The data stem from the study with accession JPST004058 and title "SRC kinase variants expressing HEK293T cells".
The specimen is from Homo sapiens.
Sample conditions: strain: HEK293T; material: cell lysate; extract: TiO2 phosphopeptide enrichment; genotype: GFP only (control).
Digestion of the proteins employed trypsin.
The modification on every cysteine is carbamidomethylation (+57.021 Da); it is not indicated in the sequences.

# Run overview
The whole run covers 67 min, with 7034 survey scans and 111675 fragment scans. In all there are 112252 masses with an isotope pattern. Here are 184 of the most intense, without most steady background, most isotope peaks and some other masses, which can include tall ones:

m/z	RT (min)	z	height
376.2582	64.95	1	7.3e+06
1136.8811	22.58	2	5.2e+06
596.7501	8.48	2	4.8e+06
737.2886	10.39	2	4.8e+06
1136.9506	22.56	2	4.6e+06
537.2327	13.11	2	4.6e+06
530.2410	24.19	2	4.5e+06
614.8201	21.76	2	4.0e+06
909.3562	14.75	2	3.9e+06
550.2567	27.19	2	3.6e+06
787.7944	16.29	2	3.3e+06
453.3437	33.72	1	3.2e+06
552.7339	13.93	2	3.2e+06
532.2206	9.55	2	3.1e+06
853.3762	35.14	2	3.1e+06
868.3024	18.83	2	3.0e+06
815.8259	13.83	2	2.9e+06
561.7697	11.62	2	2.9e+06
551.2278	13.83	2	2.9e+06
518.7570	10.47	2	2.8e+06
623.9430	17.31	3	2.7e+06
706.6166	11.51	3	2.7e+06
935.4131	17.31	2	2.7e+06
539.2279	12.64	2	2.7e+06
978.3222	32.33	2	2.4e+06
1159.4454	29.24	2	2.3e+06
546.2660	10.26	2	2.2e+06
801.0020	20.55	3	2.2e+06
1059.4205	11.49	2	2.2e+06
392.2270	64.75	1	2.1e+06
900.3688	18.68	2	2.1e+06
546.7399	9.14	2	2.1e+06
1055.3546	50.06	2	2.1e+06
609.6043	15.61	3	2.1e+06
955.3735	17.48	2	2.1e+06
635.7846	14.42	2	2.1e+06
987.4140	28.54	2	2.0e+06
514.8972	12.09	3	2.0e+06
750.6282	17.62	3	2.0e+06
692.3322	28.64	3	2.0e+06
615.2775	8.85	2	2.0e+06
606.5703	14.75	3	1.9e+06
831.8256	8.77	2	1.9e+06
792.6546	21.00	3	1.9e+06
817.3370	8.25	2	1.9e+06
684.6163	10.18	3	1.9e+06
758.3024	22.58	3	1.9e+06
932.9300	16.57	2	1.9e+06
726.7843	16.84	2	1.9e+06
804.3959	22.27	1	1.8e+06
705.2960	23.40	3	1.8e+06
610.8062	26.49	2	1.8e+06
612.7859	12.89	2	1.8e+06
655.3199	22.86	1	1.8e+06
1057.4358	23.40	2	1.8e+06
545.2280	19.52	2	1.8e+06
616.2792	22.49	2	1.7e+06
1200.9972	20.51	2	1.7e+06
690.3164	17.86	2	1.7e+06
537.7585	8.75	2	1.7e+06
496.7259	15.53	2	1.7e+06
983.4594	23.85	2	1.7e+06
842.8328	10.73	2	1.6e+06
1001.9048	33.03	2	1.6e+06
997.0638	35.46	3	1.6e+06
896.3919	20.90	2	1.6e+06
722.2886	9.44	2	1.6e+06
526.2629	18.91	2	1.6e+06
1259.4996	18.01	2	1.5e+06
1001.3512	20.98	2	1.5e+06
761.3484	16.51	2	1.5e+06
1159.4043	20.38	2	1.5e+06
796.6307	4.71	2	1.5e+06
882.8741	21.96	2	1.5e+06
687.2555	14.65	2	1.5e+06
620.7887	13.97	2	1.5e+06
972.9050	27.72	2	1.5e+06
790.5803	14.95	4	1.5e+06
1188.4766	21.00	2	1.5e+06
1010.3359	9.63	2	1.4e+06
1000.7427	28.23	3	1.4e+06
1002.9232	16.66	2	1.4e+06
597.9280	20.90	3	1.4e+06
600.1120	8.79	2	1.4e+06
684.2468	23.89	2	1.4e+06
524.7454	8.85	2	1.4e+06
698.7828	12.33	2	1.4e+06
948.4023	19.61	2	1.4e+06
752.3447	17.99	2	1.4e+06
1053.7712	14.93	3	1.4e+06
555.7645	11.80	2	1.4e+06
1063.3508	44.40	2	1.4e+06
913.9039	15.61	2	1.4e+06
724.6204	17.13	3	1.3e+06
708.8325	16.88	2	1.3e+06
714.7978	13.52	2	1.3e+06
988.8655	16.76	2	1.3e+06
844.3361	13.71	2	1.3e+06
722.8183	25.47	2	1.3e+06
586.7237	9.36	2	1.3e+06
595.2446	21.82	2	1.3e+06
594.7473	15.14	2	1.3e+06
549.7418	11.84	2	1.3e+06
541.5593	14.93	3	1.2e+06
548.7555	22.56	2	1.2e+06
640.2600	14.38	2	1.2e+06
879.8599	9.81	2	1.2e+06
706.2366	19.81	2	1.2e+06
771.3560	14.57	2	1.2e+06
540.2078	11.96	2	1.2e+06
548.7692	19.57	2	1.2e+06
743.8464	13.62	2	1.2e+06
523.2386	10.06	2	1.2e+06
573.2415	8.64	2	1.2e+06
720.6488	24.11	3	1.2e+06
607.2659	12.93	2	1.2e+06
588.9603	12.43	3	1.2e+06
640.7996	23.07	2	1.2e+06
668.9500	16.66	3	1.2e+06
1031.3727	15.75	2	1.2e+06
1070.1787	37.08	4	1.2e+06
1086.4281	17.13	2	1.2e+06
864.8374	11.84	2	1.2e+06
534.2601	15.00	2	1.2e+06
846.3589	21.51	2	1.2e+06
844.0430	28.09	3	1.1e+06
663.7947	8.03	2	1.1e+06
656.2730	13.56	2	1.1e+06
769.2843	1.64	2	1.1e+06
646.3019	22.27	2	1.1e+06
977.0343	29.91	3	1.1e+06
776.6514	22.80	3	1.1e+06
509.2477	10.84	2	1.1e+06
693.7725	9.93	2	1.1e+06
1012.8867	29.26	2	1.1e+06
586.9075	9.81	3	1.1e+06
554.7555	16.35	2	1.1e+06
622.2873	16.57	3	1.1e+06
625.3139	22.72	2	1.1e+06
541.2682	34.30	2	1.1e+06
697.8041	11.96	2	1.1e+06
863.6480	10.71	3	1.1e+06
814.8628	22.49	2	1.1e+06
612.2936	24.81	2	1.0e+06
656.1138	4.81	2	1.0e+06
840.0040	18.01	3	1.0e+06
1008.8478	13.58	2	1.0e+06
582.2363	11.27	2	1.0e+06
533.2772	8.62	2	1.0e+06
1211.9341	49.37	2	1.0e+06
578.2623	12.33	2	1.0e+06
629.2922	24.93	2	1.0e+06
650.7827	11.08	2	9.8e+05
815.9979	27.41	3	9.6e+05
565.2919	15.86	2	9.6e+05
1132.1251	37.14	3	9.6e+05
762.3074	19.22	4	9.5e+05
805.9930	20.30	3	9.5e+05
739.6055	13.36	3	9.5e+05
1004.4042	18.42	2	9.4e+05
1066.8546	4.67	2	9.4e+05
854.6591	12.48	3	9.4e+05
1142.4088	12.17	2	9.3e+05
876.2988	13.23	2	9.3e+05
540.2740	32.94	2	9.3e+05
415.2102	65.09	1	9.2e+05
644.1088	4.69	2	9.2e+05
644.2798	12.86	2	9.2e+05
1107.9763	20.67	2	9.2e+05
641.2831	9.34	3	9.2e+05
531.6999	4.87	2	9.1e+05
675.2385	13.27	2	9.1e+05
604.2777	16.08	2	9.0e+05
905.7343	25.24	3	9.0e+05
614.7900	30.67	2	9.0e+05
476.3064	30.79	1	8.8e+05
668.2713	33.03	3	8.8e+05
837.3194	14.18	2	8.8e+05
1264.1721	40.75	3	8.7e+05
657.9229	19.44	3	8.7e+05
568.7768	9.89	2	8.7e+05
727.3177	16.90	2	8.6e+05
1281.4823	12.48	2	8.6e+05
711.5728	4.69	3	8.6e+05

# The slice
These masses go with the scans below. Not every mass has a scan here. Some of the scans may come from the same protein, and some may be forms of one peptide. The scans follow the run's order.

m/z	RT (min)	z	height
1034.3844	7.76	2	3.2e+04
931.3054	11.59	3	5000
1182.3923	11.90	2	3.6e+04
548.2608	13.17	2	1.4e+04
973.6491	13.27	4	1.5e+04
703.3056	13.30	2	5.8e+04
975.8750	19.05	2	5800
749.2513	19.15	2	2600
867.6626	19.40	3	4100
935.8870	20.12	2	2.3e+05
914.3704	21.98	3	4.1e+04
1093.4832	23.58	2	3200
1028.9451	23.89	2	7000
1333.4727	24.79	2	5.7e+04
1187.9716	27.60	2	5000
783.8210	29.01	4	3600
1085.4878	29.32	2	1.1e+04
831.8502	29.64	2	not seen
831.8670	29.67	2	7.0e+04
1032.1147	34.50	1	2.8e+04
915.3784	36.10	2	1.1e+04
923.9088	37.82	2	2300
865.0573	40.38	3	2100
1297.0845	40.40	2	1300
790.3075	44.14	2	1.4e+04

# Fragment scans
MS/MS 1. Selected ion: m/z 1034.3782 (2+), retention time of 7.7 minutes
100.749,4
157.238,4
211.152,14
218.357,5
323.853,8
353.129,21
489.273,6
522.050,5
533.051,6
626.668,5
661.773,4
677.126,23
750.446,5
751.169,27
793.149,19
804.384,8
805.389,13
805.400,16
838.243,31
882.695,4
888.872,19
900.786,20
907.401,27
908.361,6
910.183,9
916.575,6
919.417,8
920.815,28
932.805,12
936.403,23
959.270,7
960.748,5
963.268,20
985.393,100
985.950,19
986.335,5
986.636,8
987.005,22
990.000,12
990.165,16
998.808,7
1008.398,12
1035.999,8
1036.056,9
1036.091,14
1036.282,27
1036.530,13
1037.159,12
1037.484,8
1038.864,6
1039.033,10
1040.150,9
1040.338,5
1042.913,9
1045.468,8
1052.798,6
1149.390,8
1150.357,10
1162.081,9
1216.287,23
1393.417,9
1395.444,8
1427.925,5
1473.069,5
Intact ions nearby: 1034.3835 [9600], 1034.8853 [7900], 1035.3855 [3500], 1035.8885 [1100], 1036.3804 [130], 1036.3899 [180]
Fragment matches: y4 489.273, y7 +EEG 804.384, y8 +D 919.417, b3 +KGS(ph) 353.129, b8 963.268, b12 1393.417, y16-H2O 2+ 932.805, p-H3PO4 2+ 985.393
Best candidate: KGS(ph)GS(ph)EQEGEDEEGGERK, very likely

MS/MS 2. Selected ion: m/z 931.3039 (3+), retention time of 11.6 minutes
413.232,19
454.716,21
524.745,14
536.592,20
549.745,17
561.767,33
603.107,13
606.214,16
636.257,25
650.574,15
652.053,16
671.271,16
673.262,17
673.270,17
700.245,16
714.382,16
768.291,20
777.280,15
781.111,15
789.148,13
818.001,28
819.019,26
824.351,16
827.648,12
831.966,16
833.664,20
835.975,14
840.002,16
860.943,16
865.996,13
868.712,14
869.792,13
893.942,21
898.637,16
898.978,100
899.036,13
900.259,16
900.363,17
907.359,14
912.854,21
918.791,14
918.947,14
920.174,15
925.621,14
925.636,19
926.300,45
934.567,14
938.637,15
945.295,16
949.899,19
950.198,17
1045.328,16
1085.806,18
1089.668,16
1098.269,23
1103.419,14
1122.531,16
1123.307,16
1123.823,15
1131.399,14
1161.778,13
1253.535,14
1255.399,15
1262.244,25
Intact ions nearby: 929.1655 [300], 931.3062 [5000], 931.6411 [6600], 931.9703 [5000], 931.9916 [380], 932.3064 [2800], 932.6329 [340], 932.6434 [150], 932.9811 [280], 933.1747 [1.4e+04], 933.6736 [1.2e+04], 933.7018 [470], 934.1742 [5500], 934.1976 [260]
Fragment matches: nothing assigned
Best candidate: unknown

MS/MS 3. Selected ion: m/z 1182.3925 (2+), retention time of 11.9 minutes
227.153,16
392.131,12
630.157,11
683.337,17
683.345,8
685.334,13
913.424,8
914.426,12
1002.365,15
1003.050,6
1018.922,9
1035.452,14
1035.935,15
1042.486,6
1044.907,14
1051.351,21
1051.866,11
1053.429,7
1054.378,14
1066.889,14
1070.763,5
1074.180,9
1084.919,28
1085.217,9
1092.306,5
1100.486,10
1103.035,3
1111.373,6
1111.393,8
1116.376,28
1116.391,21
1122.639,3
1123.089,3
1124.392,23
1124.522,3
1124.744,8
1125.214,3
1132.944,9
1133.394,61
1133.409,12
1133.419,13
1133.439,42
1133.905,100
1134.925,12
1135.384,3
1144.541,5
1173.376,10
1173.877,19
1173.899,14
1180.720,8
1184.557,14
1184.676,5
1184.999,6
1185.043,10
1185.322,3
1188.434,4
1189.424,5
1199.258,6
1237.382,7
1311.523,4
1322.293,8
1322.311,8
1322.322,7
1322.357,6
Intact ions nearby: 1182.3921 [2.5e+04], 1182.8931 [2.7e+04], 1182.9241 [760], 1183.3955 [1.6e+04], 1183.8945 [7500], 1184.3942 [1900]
Fragment matches: y3 +EED 392.131, y5 +S(ph)A 630.157, y10 1322.311, b6 683.337, b8 +TE 913.424, b17 2+ 1051.351, b17-H3PO4 2+ 1002.365, b18-H3PO4 2+ 1066.889, p-H3PO4 2+ 1133.394, p-H2O 2+ 1173.376, p-NH3 2+ 1173.877
Best candidate: KPAQEETEETS(ph)S(ph)QES(ph)AEED, long shot or KPAQEETEET(ph)SS(ph)QES(ph)AEED, long shot or KPAQEETEET(ph)S(ph)SQES(ph)AEED, long shot or KPAQEETEET(ph)S(ph)S(ph)QESAEED, long shot

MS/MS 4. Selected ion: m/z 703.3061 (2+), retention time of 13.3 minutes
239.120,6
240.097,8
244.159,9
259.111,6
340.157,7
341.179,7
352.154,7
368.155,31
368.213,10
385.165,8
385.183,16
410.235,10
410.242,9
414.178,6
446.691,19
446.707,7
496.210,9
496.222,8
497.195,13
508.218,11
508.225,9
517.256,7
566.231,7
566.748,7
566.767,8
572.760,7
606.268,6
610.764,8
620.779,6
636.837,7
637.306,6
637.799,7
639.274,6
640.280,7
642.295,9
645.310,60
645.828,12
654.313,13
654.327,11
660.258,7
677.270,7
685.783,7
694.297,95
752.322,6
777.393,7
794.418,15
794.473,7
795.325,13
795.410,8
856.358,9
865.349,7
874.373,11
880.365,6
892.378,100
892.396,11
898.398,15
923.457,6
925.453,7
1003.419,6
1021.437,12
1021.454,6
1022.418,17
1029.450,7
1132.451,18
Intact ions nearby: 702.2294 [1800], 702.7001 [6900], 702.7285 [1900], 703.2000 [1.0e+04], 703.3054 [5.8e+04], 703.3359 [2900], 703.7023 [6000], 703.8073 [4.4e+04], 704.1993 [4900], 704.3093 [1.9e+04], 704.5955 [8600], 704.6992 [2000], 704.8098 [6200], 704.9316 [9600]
Fragment matches: y4 508.218, y7 +TGE 795.325, y8 +P 892.378, y8 2+ 446.691, y9 +E 1021.437, y11 2+ +QQ 639.274, b3 +QQQ 385.183, b8 898.398, y4-H3PO4 410.242, y8-H3PO4 794.418, y8-H2O 874.373, y9-H3PO4 923.457, y9-H2O 1003.419, y10-NH3 1132.451, y10-H2O 2+ 566.231, b2-NH3 240.097, b3-NH3 368.155, b4-H2O 496.210, b4-NH3 497.195, b7-NH3 752.322, b8-H2O 880.365, p-H3PO4 2+ 654.313, p-H2O 2+ 694.297
Best candidate: QQQEPTGEPS(ph)PK, very likely

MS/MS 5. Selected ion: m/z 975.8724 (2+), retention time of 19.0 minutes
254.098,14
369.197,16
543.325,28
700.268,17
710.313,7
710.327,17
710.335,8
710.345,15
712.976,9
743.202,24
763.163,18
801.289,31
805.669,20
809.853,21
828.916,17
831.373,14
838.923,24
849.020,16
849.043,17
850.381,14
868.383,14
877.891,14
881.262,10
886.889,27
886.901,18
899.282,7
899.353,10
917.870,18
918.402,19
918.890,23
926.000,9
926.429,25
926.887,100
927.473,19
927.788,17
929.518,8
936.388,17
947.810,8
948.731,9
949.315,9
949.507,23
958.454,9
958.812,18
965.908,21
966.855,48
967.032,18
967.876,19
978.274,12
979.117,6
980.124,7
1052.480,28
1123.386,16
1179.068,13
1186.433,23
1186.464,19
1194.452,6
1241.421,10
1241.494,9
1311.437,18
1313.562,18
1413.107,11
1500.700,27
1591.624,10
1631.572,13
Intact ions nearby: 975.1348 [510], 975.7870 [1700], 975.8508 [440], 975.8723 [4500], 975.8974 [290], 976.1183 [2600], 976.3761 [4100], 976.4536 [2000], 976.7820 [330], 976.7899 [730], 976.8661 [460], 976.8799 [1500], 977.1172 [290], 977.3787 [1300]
Fragment matches: y5 543.325, y6 +S(ph) 710.327, y8 +SA 868.383, y10 +PS 1052.480, y15 1631.572, b7 899.282, b11 1241.421, y8-H2O 850.381, b7-H3PO4 801.289, b7-H2O 881.262, b15-H3PO4 1591.624, p-H3PO4 2+ 926.887, p-H2O 2+ 966.855
Best candidate: RYSS(ph)S(ph)GTPSSAS(ph)PALSR, long shot or RYS(ph)SS(ph)GTPSSAS(ph)PALSR, long shot or RYS(ph)S(ph)SGTPSSAS(ph)PALSR, long shot or RYSSS(ph)GT(ph)PSSAS(ph)PALSR, long shot

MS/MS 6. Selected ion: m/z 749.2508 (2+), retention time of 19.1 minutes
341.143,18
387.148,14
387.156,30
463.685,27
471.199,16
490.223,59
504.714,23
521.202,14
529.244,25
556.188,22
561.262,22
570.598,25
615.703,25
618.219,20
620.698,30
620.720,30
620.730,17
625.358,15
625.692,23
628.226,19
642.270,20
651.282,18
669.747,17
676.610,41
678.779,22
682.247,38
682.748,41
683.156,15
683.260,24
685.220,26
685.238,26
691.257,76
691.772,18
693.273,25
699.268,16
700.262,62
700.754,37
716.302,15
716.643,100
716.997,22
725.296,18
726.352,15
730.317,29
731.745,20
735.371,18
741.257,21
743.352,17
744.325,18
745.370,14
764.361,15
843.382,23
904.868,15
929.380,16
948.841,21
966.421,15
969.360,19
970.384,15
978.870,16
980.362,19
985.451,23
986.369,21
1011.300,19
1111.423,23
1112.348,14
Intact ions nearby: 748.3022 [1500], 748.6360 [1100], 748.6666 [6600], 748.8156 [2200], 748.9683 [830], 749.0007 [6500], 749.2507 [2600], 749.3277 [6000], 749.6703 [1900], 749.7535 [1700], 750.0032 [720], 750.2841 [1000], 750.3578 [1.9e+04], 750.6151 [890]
Fragment matches: y4 490.223, y9 2+ 620.698, y10 2+ +E 685.220, b4 387.148, p-H3PO4 2+ 700.262
Best candidate: GAEET(ph)SWS(ph)GEER, long shot or GAEET(ph)S(ph)WSGEER, long shot or GAEETS(ph)WS(ph)GEER, long shot

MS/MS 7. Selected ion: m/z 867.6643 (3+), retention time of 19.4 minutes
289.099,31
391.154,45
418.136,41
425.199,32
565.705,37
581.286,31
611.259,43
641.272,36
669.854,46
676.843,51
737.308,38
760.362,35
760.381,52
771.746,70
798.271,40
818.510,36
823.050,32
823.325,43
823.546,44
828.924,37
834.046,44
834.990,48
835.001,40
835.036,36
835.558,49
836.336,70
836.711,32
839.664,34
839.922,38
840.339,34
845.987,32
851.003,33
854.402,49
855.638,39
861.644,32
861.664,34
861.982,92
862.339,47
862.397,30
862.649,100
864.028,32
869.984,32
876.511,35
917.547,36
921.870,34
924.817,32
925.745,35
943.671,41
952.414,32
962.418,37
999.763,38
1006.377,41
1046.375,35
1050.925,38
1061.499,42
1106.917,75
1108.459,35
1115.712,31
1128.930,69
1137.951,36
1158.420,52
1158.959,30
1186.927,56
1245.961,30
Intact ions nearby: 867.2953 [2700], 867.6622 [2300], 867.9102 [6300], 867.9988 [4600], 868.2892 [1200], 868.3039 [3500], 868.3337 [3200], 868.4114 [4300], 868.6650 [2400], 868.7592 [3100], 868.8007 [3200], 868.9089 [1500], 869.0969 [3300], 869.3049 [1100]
Fragment matches: y8 962.418, y9 +V 1061.499, y17 2+ 1006.377, b2 +CQ 289.099, b18 2+ 1046.375, y16-H3PO4 2+ 921.870, b16-NH3 2+ 924.817, p-H3PO4 3+ 835.001, p-H2O 3+ 861.664, p-NH3 3+ 861.982
Best candidate: CQTAEADSES(ph)DHEVPEPESEM(ox)K, toss-up or CQTAEADS(ph)ESDHEVPEPESEM(ox)K, toss-up

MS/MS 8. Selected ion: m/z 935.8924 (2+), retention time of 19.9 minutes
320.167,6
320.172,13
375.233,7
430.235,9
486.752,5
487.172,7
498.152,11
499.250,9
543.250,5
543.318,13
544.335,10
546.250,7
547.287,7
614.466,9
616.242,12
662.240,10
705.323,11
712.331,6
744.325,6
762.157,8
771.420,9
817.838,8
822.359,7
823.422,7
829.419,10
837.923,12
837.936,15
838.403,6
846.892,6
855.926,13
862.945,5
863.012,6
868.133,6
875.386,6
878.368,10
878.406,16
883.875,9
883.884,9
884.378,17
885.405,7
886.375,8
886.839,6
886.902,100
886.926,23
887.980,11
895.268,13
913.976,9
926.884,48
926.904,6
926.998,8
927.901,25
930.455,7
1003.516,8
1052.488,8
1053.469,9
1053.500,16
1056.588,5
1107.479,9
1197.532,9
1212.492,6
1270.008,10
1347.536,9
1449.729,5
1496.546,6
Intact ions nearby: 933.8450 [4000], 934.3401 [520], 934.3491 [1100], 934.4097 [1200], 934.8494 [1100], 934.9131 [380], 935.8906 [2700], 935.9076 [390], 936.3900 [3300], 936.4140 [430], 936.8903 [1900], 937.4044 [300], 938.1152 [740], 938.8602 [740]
Fragment matches: y3 +LSR 375.233, y5 +PA 543.318, y10 1052.488, b2 +RY 320.172, b3 +S(ph) 487.172, b14 1496.546, p-H3PO4 2+ 886.902, p-H2O 2+ 926.884
Best candidate: RYS(ph)SSGTPSSAS(ph)PALSR, long shot or RYSSSGT(ph)PSSAS(ph)PALSR, long shot or RYSSS(ph)GTPSSAS(ph)PALSR, long shot or RYSS(ph)SGTPSSAS(ph)PALSR, long shot

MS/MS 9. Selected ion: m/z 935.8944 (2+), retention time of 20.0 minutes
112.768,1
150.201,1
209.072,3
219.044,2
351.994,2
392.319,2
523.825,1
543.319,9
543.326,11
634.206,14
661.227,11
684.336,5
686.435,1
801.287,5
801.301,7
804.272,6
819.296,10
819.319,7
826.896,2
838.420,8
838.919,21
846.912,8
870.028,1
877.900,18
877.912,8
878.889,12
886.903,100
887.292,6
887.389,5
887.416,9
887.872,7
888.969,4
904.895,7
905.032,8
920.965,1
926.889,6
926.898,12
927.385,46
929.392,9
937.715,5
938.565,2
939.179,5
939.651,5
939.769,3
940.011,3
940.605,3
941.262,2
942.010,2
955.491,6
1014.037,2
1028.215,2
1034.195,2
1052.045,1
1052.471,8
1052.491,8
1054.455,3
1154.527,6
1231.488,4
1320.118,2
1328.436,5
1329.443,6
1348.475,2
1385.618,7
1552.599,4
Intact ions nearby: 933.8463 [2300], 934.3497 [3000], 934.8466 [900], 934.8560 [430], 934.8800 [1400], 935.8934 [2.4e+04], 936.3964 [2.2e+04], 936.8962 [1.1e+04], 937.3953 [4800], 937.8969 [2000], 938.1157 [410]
Fragment matches: y5 543.326, y10 1052.471, b5 661.227, b7 +GT 819.296, b12 1328.436, b7-H2O 801.287, p-H3PO4 2+ 886.903, p-H2O 2+ 926.889, p-NH3 2+ 927.385, b12 M+1 1329.443
Best candidate: RY(ph)SSSGTPSSAS(ph)PALSR, long shot or RY(ph)SSSGTPSS(ph)ASPALSR, long shot or RY(ph)SSSGTPS(ph)SASPALSR, long shot or RYS(ph)SSGTPSSAS(ph)PALSR, long shot

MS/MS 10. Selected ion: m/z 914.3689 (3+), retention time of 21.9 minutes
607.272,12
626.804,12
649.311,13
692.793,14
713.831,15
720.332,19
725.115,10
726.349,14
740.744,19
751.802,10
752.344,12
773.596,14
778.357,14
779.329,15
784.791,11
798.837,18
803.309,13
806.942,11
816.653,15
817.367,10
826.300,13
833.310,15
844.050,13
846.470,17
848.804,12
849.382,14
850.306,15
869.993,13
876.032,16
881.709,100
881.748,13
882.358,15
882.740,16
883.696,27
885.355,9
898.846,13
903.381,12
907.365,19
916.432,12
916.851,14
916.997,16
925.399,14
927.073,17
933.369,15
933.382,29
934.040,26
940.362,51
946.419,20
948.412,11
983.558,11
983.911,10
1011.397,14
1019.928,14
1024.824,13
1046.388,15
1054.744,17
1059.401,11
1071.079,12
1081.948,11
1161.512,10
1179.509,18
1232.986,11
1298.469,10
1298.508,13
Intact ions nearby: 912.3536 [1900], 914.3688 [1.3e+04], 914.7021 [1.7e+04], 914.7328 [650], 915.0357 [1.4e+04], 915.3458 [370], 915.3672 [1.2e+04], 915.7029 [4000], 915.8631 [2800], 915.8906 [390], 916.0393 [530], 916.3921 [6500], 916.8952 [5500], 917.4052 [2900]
Fragment matches: y6 720.332, y7 +E 849.382, y8 +P 946.419, y12 2+ 713.831, b7 817.367, b14 2+ 848.804, b17 2+ +VPE 1011.397, b11-NH3 1298.469, p-H3PO4 3+ 881.709
Best candidate: RCQTAEADS(ph)ESDHEVPEPESEMK, long shot or RCQTAEADSES(ph)DHEVPEPESEMK, long shot or RCQT(ph)AEADSESDHEVPEPESEMK, long shot

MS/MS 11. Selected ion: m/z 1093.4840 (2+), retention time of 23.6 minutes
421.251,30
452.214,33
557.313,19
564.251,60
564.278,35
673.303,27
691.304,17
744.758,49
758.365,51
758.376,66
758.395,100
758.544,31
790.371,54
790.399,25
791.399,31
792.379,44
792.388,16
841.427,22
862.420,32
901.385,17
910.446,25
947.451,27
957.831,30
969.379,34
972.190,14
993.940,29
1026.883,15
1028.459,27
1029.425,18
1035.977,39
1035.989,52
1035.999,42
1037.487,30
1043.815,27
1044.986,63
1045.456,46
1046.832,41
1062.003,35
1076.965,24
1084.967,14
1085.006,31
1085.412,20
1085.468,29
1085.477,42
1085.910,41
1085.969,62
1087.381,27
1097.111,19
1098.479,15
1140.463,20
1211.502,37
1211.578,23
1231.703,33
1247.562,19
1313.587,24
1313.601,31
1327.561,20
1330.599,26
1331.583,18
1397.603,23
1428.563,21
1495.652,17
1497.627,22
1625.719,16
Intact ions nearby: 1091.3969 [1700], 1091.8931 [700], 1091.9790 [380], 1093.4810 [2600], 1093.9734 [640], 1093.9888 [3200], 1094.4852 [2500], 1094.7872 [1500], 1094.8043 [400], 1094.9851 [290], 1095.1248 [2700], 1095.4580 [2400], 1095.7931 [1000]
Fragment matches: y4 564.278, y6 +PP 758.376, y9 +NST(ph) 1140.463, y10 +A 1211.502, y13 +VAN 1495.652, b7 691.304, b8 +V 790.371, b13 1247.562, b14 +T(ph) 1428.563, b14-H3PO4 1330.599, p-NH3 2+ 1084.967, p-NH3 2+ M+1 1085.468, p-NH3 2+ M+2 1085.969
Best candidate: LSM(ox)SQGAVANANST(ph)PPPYER, likely or LSM(ox)SQGAVANANS(ph)TPPPYER, long shot

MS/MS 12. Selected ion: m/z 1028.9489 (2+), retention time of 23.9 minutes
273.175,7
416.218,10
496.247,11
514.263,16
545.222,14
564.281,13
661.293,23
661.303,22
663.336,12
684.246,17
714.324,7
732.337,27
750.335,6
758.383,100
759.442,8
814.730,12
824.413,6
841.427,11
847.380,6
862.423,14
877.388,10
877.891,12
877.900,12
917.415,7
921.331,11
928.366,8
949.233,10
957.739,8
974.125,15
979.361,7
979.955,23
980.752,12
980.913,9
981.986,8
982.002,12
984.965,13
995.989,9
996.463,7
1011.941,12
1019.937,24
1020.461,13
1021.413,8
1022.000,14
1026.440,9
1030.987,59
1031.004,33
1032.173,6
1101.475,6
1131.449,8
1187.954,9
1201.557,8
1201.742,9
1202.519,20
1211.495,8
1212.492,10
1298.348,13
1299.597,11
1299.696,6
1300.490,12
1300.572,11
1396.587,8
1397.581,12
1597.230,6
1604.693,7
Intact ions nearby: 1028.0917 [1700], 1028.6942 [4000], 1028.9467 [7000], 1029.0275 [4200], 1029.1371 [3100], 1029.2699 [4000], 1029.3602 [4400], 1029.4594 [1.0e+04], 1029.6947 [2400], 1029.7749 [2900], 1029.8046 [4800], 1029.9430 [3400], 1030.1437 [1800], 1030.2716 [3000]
Fragment matches: y4 564.281, y6 +PP 758.383, y8 +ST(ph) 1026.440, y10 +AN 1211.495, y12 +AN 1396.587, b7 661.293, b8 +A 732.337, b10 +NA 917.415, y7-H3PO4 841.427, b8-H2O 714.324, b12-NH3 1101.475, p-H3PO4 2+ 979.955, p-H2O 2+ 1019.937, y10 M+1 1212.492, y12 M+1 1397.581
Best candidate: SMSQGAVANANST(ph)PPPYER, toss-up or SMSQGAVANANS(ph)TPPPYER, long shot

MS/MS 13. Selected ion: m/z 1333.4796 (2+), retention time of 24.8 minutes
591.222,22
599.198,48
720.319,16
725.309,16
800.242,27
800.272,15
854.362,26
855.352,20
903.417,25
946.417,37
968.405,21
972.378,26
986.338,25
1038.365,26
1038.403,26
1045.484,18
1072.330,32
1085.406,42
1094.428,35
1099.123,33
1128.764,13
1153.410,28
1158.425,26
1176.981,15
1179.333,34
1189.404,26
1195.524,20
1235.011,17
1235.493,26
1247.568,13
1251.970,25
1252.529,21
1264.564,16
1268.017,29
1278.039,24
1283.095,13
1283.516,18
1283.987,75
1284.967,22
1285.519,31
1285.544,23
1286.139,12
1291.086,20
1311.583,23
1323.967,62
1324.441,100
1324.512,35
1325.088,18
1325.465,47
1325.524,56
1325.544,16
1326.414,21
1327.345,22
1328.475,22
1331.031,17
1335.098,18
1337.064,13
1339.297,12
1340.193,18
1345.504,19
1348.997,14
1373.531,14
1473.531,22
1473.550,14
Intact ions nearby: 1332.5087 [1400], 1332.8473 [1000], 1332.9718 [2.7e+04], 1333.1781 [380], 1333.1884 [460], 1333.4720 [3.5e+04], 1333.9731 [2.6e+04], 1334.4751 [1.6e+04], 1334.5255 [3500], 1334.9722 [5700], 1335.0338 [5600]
Fragment matches: y6 720.319, y8 +PE 946.417, y9 +V 1045.484, y11 +HE 1311.583, y17 2+ 1038.365, b9 1072.330, p-H3PO4 2+ 1283.987, p-H2O 2+ 1323.967, p-NH3 2+ 1324.441
Best candidate: CQTAEADS(ph)ES(ph)DHEVPEPESEMK with an M+1 precursor, toss-up or CQT(ph)AEADSES(ph)DHEVPEPESEMK with an M+1 precursor, long shot

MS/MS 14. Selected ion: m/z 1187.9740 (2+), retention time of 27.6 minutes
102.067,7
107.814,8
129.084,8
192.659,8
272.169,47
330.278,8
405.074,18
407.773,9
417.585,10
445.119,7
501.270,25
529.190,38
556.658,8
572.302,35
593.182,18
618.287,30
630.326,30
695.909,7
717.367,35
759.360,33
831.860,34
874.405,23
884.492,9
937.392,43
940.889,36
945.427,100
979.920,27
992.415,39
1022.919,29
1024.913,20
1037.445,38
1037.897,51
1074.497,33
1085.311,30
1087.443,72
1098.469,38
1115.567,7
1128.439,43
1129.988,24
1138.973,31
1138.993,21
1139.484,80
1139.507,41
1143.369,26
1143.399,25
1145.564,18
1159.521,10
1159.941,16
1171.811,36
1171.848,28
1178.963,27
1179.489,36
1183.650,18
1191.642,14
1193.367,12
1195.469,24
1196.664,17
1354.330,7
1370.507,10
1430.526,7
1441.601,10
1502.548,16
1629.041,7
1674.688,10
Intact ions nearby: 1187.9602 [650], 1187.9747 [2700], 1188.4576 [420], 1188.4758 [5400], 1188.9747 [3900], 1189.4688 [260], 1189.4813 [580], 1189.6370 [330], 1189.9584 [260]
Fragment matches: y2 +PR 272.169, y4 +QT 501.270, y5 +E 630.326, y6 +E 759.360, y7 +D 874.405, y8 +A 945.427, y10 +SL 1145.564, b13 1430.526, p-H3PO4 2+ 1138.973, p-H2O 2+ 1178.963, p-H3PO4 2+ M+1 1139.484
Best candidate: S(ph)DVSDIGSDNCSLADEEQTPR, likely or SDVS(ph)DIGSDNCSLADEEQTPR, long shot

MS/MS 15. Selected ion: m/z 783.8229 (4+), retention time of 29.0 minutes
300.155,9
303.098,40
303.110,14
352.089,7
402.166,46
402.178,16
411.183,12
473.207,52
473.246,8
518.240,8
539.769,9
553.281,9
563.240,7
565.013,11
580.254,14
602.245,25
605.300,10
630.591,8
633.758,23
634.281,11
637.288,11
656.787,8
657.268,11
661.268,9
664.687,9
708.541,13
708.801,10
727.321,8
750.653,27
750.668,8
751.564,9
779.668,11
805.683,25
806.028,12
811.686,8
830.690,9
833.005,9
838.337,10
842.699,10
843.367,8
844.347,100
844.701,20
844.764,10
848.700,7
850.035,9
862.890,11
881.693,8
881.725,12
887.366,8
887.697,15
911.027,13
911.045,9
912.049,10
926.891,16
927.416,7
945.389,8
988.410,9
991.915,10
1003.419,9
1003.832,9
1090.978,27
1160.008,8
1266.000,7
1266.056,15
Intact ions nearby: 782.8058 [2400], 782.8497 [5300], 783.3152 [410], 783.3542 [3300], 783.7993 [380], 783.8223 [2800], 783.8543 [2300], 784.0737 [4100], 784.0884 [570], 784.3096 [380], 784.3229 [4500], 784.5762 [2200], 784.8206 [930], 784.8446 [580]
Fragment matches: y9 2+ 539.769, y15 2+ 926.891, y16 3+ +E 661.268, y18 3+ +PT 727.321, y21 2+ +PSS(ph) 1266.000, y21 3+ 844.347, y22 3+ +E 887.366, y23 3+ +A 911.045, b2 +(ac)-ME 303.098, b3 +V 402.166, b4 +A 473.207, b5 +E 602.245, internal EVA 300.155, internal PSS(ph) 352.089, y22 3+ M+1 887.697
Best candidate: (ac)-MEVAEPSS(ph)PTEEEEEEEEHSAEPRPR, likely or (ac)-MEVAEPS(ph)SPTEEEEEEEEHSAEPRPR, long shot

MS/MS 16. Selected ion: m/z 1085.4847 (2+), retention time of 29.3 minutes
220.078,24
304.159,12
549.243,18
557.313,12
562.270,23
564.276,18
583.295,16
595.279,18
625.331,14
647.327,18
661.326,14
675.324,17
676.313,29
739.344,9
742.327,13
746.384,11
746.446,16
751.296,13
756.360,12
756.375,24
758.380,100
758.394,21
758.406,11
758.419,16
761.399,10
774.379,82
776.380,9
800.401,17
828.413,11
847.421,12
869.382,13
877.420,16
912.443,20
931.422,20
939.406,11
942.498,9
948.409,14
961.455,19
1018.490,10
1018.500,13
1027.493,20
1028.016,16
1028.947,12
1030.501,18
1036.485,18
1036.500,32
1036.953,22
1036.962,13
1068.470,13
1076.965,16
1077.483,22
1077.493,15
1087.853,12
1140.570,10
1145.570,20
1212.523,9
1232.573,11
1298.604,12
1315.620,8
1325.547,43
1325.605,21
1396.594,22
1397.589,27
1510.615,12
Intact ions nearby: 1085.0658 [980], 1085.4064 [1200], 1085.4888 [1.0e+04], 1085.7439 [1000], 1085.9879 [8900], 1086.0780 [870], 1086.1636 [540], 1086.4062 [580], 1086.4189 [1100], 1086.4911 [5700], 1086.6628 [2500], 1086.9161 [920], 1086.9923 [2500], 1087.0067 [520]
Fragment matches: y2 +ER 304.159, y4 +PY 564.276, y5 +P 661.326, y6 +P 758.380, y7 +T(ph) 939.406, y11 1325.547, y12 +A 1396.594, y19 2+ 1028.947, b7 675.324, b8 +V 774.379, b11 +ANA 1030.501, y12-H3PO4 1298.604, b8-H2O 756.375, a8 746.384, p-H3PO4 2+ 1036.500, p-NH3 2+ 1076.965, y12 M+1 1397.589
Best candidate: LSMSQGAVANANST(ph)PPPYER, very likely or LSMSQGAVANANS(ph)TPPPYER, long shot

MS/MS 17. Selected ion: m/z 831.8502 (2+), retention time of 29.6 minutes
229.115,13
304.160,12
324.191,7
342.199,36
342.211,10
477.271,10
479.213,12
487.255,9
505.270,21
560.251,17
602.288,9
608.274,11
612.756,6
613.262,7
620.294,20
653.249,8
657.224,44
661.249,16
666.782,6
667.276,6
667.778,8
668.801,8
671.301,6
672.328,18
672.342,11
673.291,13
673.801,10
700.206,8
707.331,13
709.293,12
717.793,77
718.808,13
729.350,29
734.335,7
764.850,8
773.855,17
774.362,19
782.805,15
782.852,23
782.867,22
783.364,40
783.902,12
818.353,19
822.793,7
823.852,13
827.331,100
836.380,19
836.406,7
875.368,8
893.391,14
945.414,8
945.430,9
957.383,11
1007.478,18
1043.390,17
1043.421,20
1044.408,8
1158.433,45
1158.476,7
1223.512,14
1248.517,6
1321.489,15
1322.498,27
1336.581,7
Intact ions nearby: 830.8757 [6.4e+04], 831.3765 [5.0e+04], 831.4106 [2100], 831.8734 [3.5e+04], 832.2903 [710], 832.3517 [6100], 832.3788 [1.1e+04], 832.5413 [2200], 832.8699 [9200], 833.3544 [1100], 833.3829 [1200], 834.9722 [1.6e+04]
Fragment matches: y2 +ER 304.160, y5 +S(ph)GE 657.224, y7 +GL 827.331, y9 +SE 1043.390, y10 +D 1158.433, y11 +Y 1321.489, y11 2+ 661.249, y12 2+ +L 717.793, b2 +EV 229.115, b3 +L 342.199, b4 +Y 505.270, b5 +D 620.294, b6 +S 707.331, b7 +E 836.380, b8 +G 893.391, y6-H3PO4 672.328, y7-H3PO4 729.350, y9-H3PO4 945.430, y11-H3PO4 1223.512, y12-H3PO4 1336.581, y12-H3PO4 2+ 668.801, y12-NH3 2+ 709.293, b3-H2O 324.191, b4-H2O 487.255, b5-H2O 602.288, b7-H2O 818.353, b8-H2O 875.368, a4 477.271, p-H3PO4 2+ 782.867, internal LYDS 479.213, p-H3PO4 2+ M+1 783.364
Best candidate: EVLYDSEGLS(ph)GEER, near certain

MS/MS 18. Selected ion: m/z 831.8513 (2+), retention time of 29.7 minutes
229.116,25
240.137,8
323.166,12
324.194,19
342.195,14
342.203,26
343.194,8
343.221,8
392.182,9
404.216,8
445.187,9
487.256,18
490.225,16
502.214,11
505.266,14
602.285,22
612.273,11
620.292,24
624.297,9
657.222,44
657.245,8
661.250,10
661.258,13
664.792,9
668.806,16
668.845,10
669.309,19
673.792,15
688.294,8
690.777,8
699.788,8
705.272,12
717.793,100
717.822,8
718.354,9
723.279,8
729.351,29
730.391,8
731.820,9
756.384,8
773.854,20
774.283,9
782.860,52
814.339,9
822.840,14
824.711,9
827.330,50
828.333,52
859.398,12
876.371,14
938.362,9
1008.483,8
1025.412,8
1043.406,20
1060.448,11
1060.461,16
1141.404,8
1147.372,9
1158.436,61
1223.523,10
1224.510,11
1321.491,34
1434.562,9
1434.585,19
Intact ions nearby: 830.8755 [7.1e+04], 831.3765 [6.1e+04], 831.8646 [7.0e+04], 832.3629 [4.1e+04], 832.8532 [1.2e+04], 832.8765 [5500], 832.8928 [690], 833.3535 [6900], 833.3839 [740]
Same precursor as scan 17 and at about the same time. The peaks in common include scan 17's b5, y5, y7, y9, y10, y11, y11 2+ and y12 2+.
Fragment matches: y4 490.225, y5 +S(ph) 657.222, y7 +GL 827.330, y9 +SE 1043.406, y10 +D 1158.436, y11 +Y 1321.491, y11 2+ 661.250, y12 +L 1434.585, y12 2+ 717.793, b2 +EV 229.116, b3 +L 342.203, b4 +Y 505.266, b5 +D 620.292, y7-H3PO4 729.351, y8-H2O 938.362, y10-H3PO4 1060.448, y10-NH3 1141.404, y11-H3PO4 1223.523, y12-H3PO4 2+ 668.806, b3-H2O 324.194, b4-H2O 487.256, b5-H2O 602.285, p-H3PO4 2+ 782.860, p-H2O 2+ 822.840, internal LYD 392.182, y12-H3PO4 2+ M+1 669.309, y7 M+1 828.333
Best candidate: EVLYDSEGLS(ph)GEER, near certain

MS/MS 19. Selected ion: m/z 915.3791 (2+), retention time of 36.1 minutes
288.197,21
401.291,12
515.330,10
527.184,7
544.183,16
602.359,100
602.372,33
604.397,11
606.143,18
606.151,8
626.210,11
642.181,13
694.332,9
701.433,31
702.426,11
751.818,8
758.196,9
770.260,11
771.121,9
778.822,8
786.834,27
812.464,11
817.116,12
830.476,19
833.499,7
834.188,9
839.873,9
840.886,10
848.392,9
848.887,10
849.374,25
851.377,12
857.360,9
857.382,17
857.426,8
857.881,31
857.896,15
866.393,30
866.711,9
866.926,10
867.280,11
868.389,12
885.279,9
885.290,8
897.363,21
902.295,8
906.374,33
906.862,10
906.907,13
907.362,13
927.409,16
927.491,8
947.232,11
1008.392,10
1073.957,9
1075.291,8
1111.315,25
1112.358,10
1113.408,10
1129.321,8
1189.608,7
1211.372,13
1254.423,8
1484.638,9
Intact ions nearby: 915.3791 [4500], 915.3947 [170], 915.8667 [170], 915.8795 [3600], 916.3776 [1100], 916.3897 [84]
Fragment matches: y2 +LR 288.197, y3 +I 401.291, y4 +N 515.330, y5 +S 602.359, y6 +V 701.433, y7 +E 830.476, y12 1484.638, b9 1129.321, y7-H2O 812.464, y8-NH3 927.491, b5-H3PO4 544.183, b8-H3PO4 902.295, b9-H2O 1111.315, b10-NH3 1211.372, p-H3PO4 2+ 866.393, p-H2O 2+ 906.374, p-NH3 2+ 906.862, p-NH3 2+ M+1 907.362
Best candidate: EESS(ph)EDENEVSNILR, likely or EES(ph)SEDENEVSNILR, long shot

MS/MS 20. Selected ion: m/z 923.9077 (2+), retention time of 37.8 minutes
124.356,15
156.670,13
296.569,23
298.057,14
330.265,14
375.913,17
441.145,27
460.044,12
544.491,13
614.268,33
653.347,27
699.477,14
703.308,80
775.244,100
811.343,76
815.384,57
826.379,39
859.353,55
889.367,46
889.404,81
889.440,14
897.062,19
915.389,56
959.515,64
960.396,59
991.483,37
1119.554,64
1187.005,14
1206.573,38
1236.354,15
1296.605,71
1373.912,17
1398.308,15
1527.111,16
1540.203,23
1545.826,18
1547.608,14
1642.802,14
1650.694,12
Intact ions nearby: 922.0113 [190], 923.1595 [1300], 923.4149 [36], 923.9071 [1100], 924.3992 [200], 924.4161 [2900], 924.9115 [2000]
Fragment matches: y7 859.353, b6 703.308, b8 +SV 889.404, y9-H3PO4 959.515, y11-H3PO4 1206.573, p-NH3 2+ 915.389
Best candidate: NLLSDCSVVSTS(ph)LEDK, toss-up or NLLSDCSVVS(ph)TSLEDK, long shot or NLLSDCSVVST(ph)SLEDK, long shot

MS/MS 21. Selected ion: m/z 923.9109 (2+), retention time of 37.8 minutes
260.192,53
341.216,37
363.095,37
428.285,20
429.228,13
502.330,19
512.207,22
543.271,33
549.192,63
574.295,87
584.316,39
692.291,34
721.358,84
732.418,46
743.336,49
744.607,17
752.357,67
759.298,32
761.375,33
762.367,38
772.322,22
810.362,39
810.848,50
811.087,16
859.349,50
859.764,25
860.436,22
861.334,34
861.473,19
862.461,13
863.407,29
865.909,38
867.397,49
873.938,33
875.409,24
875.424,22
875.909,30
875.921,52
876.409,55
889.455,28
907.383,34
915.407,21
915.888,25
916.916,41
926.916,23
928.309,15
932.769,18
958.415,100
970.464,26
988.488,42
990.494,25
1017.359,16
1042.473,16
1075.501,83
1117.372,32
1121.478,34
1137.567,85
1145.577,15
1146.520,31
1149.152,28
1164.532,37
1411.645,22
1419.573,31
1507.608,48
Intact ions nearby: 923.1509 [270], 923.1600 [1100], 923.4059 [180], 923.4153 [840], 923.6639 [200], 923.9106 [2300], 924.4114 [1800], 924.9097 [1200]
Fragment matches: y6 772.322, y7 +S 859.349, y8 +V 958.415, y12 1419.573, y14 2+ +LS 810.362, b3 +NLL 341.216, b5 +SD 543.271, b9 988.488, b10 +S 1075.501, y7-H3PO4 761.375, y8-H3PO4 860.436, b9-H2O 970.464, p-NH3 2+ 915.407, internal SDC 363.095
Best candidate: NLLSDCSVVSTS(ph)LEDK, toss-up or NLLSDCSVVST(ph)SLEDK, long shot

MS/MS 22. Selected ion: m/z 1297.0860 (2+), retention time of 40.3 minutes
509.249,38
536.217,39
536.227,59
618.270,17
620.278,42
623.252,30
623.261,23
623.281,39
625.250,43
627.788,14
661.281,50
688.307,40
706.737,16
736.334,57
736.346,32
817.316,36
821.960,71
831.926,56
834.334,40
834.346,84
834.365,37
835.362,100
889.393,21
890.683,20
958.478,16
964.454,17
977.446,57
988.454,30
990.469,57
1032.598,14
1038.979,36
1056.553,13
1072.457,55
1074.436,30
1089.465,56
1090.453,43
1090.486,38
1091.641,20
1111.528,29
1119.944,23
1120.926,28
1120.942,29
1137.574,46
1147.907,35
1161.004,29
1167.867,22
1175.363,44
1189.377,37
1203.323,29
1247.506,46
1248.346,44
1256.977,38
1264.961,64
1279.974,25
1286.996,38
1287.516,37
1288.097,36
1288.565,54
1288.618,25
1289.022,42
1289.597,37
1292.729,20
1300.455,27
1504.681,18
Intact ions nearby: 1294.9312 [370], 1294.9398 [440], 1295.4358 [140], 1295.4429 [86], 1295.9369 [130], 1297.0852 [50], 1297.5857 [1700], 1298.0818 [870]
Fragment matches: y4 536.227, y5 +S 623.252, y6 +L 736.334, y8 +LD 964.454, y13 1504.681, y18 2+ 988.454, y19 2+ +T 1038.979, b6 618.270, b8 +SE 834.346, b11 +PSA 1089.465, y7-NH3 834.334, b8-NH3 817.316, b11-NH3 1072.457, p-H2O 2+ 1288.097, p-NH3 2+ 1288.565
Best candidate: EATNTTSEPSAPSQDLLDLSPS(ph)PR, very likely

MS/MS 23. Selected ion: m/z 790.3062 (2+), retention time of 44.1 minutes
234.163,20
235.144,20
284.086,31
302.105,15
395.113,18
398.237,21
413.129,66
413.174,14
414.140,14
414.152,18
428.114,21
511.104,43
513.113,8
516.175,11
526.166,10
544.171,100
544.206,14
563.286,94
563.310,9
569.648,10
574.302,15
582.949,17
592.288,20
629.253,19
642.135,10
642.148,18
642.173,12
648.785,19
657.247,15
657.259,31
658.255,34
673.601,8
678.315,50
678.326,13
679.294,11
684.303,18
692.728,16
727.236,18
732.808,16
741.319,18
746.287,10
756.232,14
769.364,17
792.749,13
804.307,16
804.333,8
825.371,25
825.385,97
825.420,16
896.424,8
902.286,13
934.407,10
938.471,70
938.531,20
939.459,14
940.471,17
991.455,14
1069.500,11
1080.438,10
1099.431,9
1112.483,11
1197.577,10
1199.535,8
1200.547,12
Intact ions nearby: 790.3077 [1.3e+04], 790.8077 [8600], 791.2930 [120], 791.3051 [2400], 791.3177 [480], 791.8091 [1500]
Fragment matches: y5 563.286, y6 +D 678.315, y7 +F 825.385, y8 +I 938.471, y9 +M 1069.500, b4 511.104, b5 +M 642.148, b7 +IF 902.286, y11-NH3 2+ 648.785, b3-H3PO4 284.086, b4-H3PO4 413.129, b5-H3PO4 544.171, b6-H3PO4 657.259, b7-H3PO4 804.333, p-H3PO4 2+ 741.319
Best candidate: (ac)-S(ph)GDEMIFDPTMSK, near certain

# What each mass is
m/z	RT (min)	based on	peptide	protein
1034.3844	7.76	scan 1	KGS(ph)GS(ph)EQEGEDEEGGERK	CTR9
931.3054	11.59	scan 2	unlabelled	-
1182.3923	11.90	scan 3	KPAQEETEETS(ph)S(ph)QES(ph)AEED (only a guess)	HMGA2, if the peptide is right
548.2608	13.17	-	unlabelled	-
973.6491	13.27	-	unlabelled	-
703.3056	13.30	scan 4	QQQEPTGEPS(ph)PK	HMGA2
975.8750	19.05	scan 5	RYSS(ph)S(ph)GTPSSAS(ph)PALSR (only a guess)	NFATC4, if the peptide is right
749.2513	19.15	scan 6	GAEET(ph)SWS(ph)GEER (site uncertain)	SCAF1
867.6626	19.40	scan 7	CQTAEADSES(ph)DHEVPEPESEM(ox)K (site uncertain)	NCAPG
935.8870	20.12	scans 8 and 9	RYS(ph)SSGTPSSAS(ph)PALSR (only a guess)	NFATC4, if the peptide is right
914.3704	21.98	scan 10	RCQTAEADS(ph)ESDHEVPEPESEMK (only a guess)	NCAPG, if the peptide is right
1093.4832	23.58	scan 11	LSM(ox)SQGAVANANST(ph)PPPYER (site uncertain)	RBM14
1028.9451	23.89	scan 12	SMSQGAVANANST(ph)PPPYER (uncertain)	RBM14, if the peptide is right
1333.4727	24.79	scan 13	CQTAEADS(ph)ES(ph)DHEVPEPESEMK with an M+1 precursor (only a guess)	NCAPG, if the peptide is right
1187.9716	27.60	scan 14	S(ph)DVSDIGSDNCSLADEEQTPR (site uncertain)	ARFGEF3
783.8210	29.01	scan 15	(ac)-MEVAEPSS(ph)PTEEEEEEEEHSAEPRPR (site uncertain)	BABAM1
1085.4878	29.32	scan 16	LSMSQGAVANANST(ph)PPPYER (site uncertain)	RBM14
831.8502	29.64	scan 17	EVLYDSEGLS(ph)GEER	SCAF1
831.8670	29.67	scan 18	EVLYDSEGLS(ph)GEER	SCAF1
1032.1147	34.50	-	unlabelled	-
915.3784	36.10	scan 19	EESS(ph)EDENEVSNILR (site uncertain)	OTUD4
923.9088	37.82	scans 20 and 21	NLLSDCSVVSTS(ph)LEDK (site uncertain)	KIF20A
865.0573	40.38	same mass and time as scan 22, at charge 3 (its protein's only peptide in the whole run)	EATNTTSEPSAPSQDLLDLSPS(ph)PR	TOM1L1 (rests on one peptide)
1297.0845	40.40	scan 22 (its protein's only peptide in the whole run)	EATNTTSEPSAPSQDLLDLSPS(ph)PR	TOM1L1 (rests on one peptide)
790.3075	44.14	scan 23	(ac)-S(ph)GDEMIFDPTMSK	EIF2S2

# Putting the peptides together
- Scans 6, 17 and 18: 2 peptides of Splicing factor, arginine/serine-rich 19 (SCAF1, Q9H7N4). These scans cover residues 729-742 and 958-969 of its 1312 residues.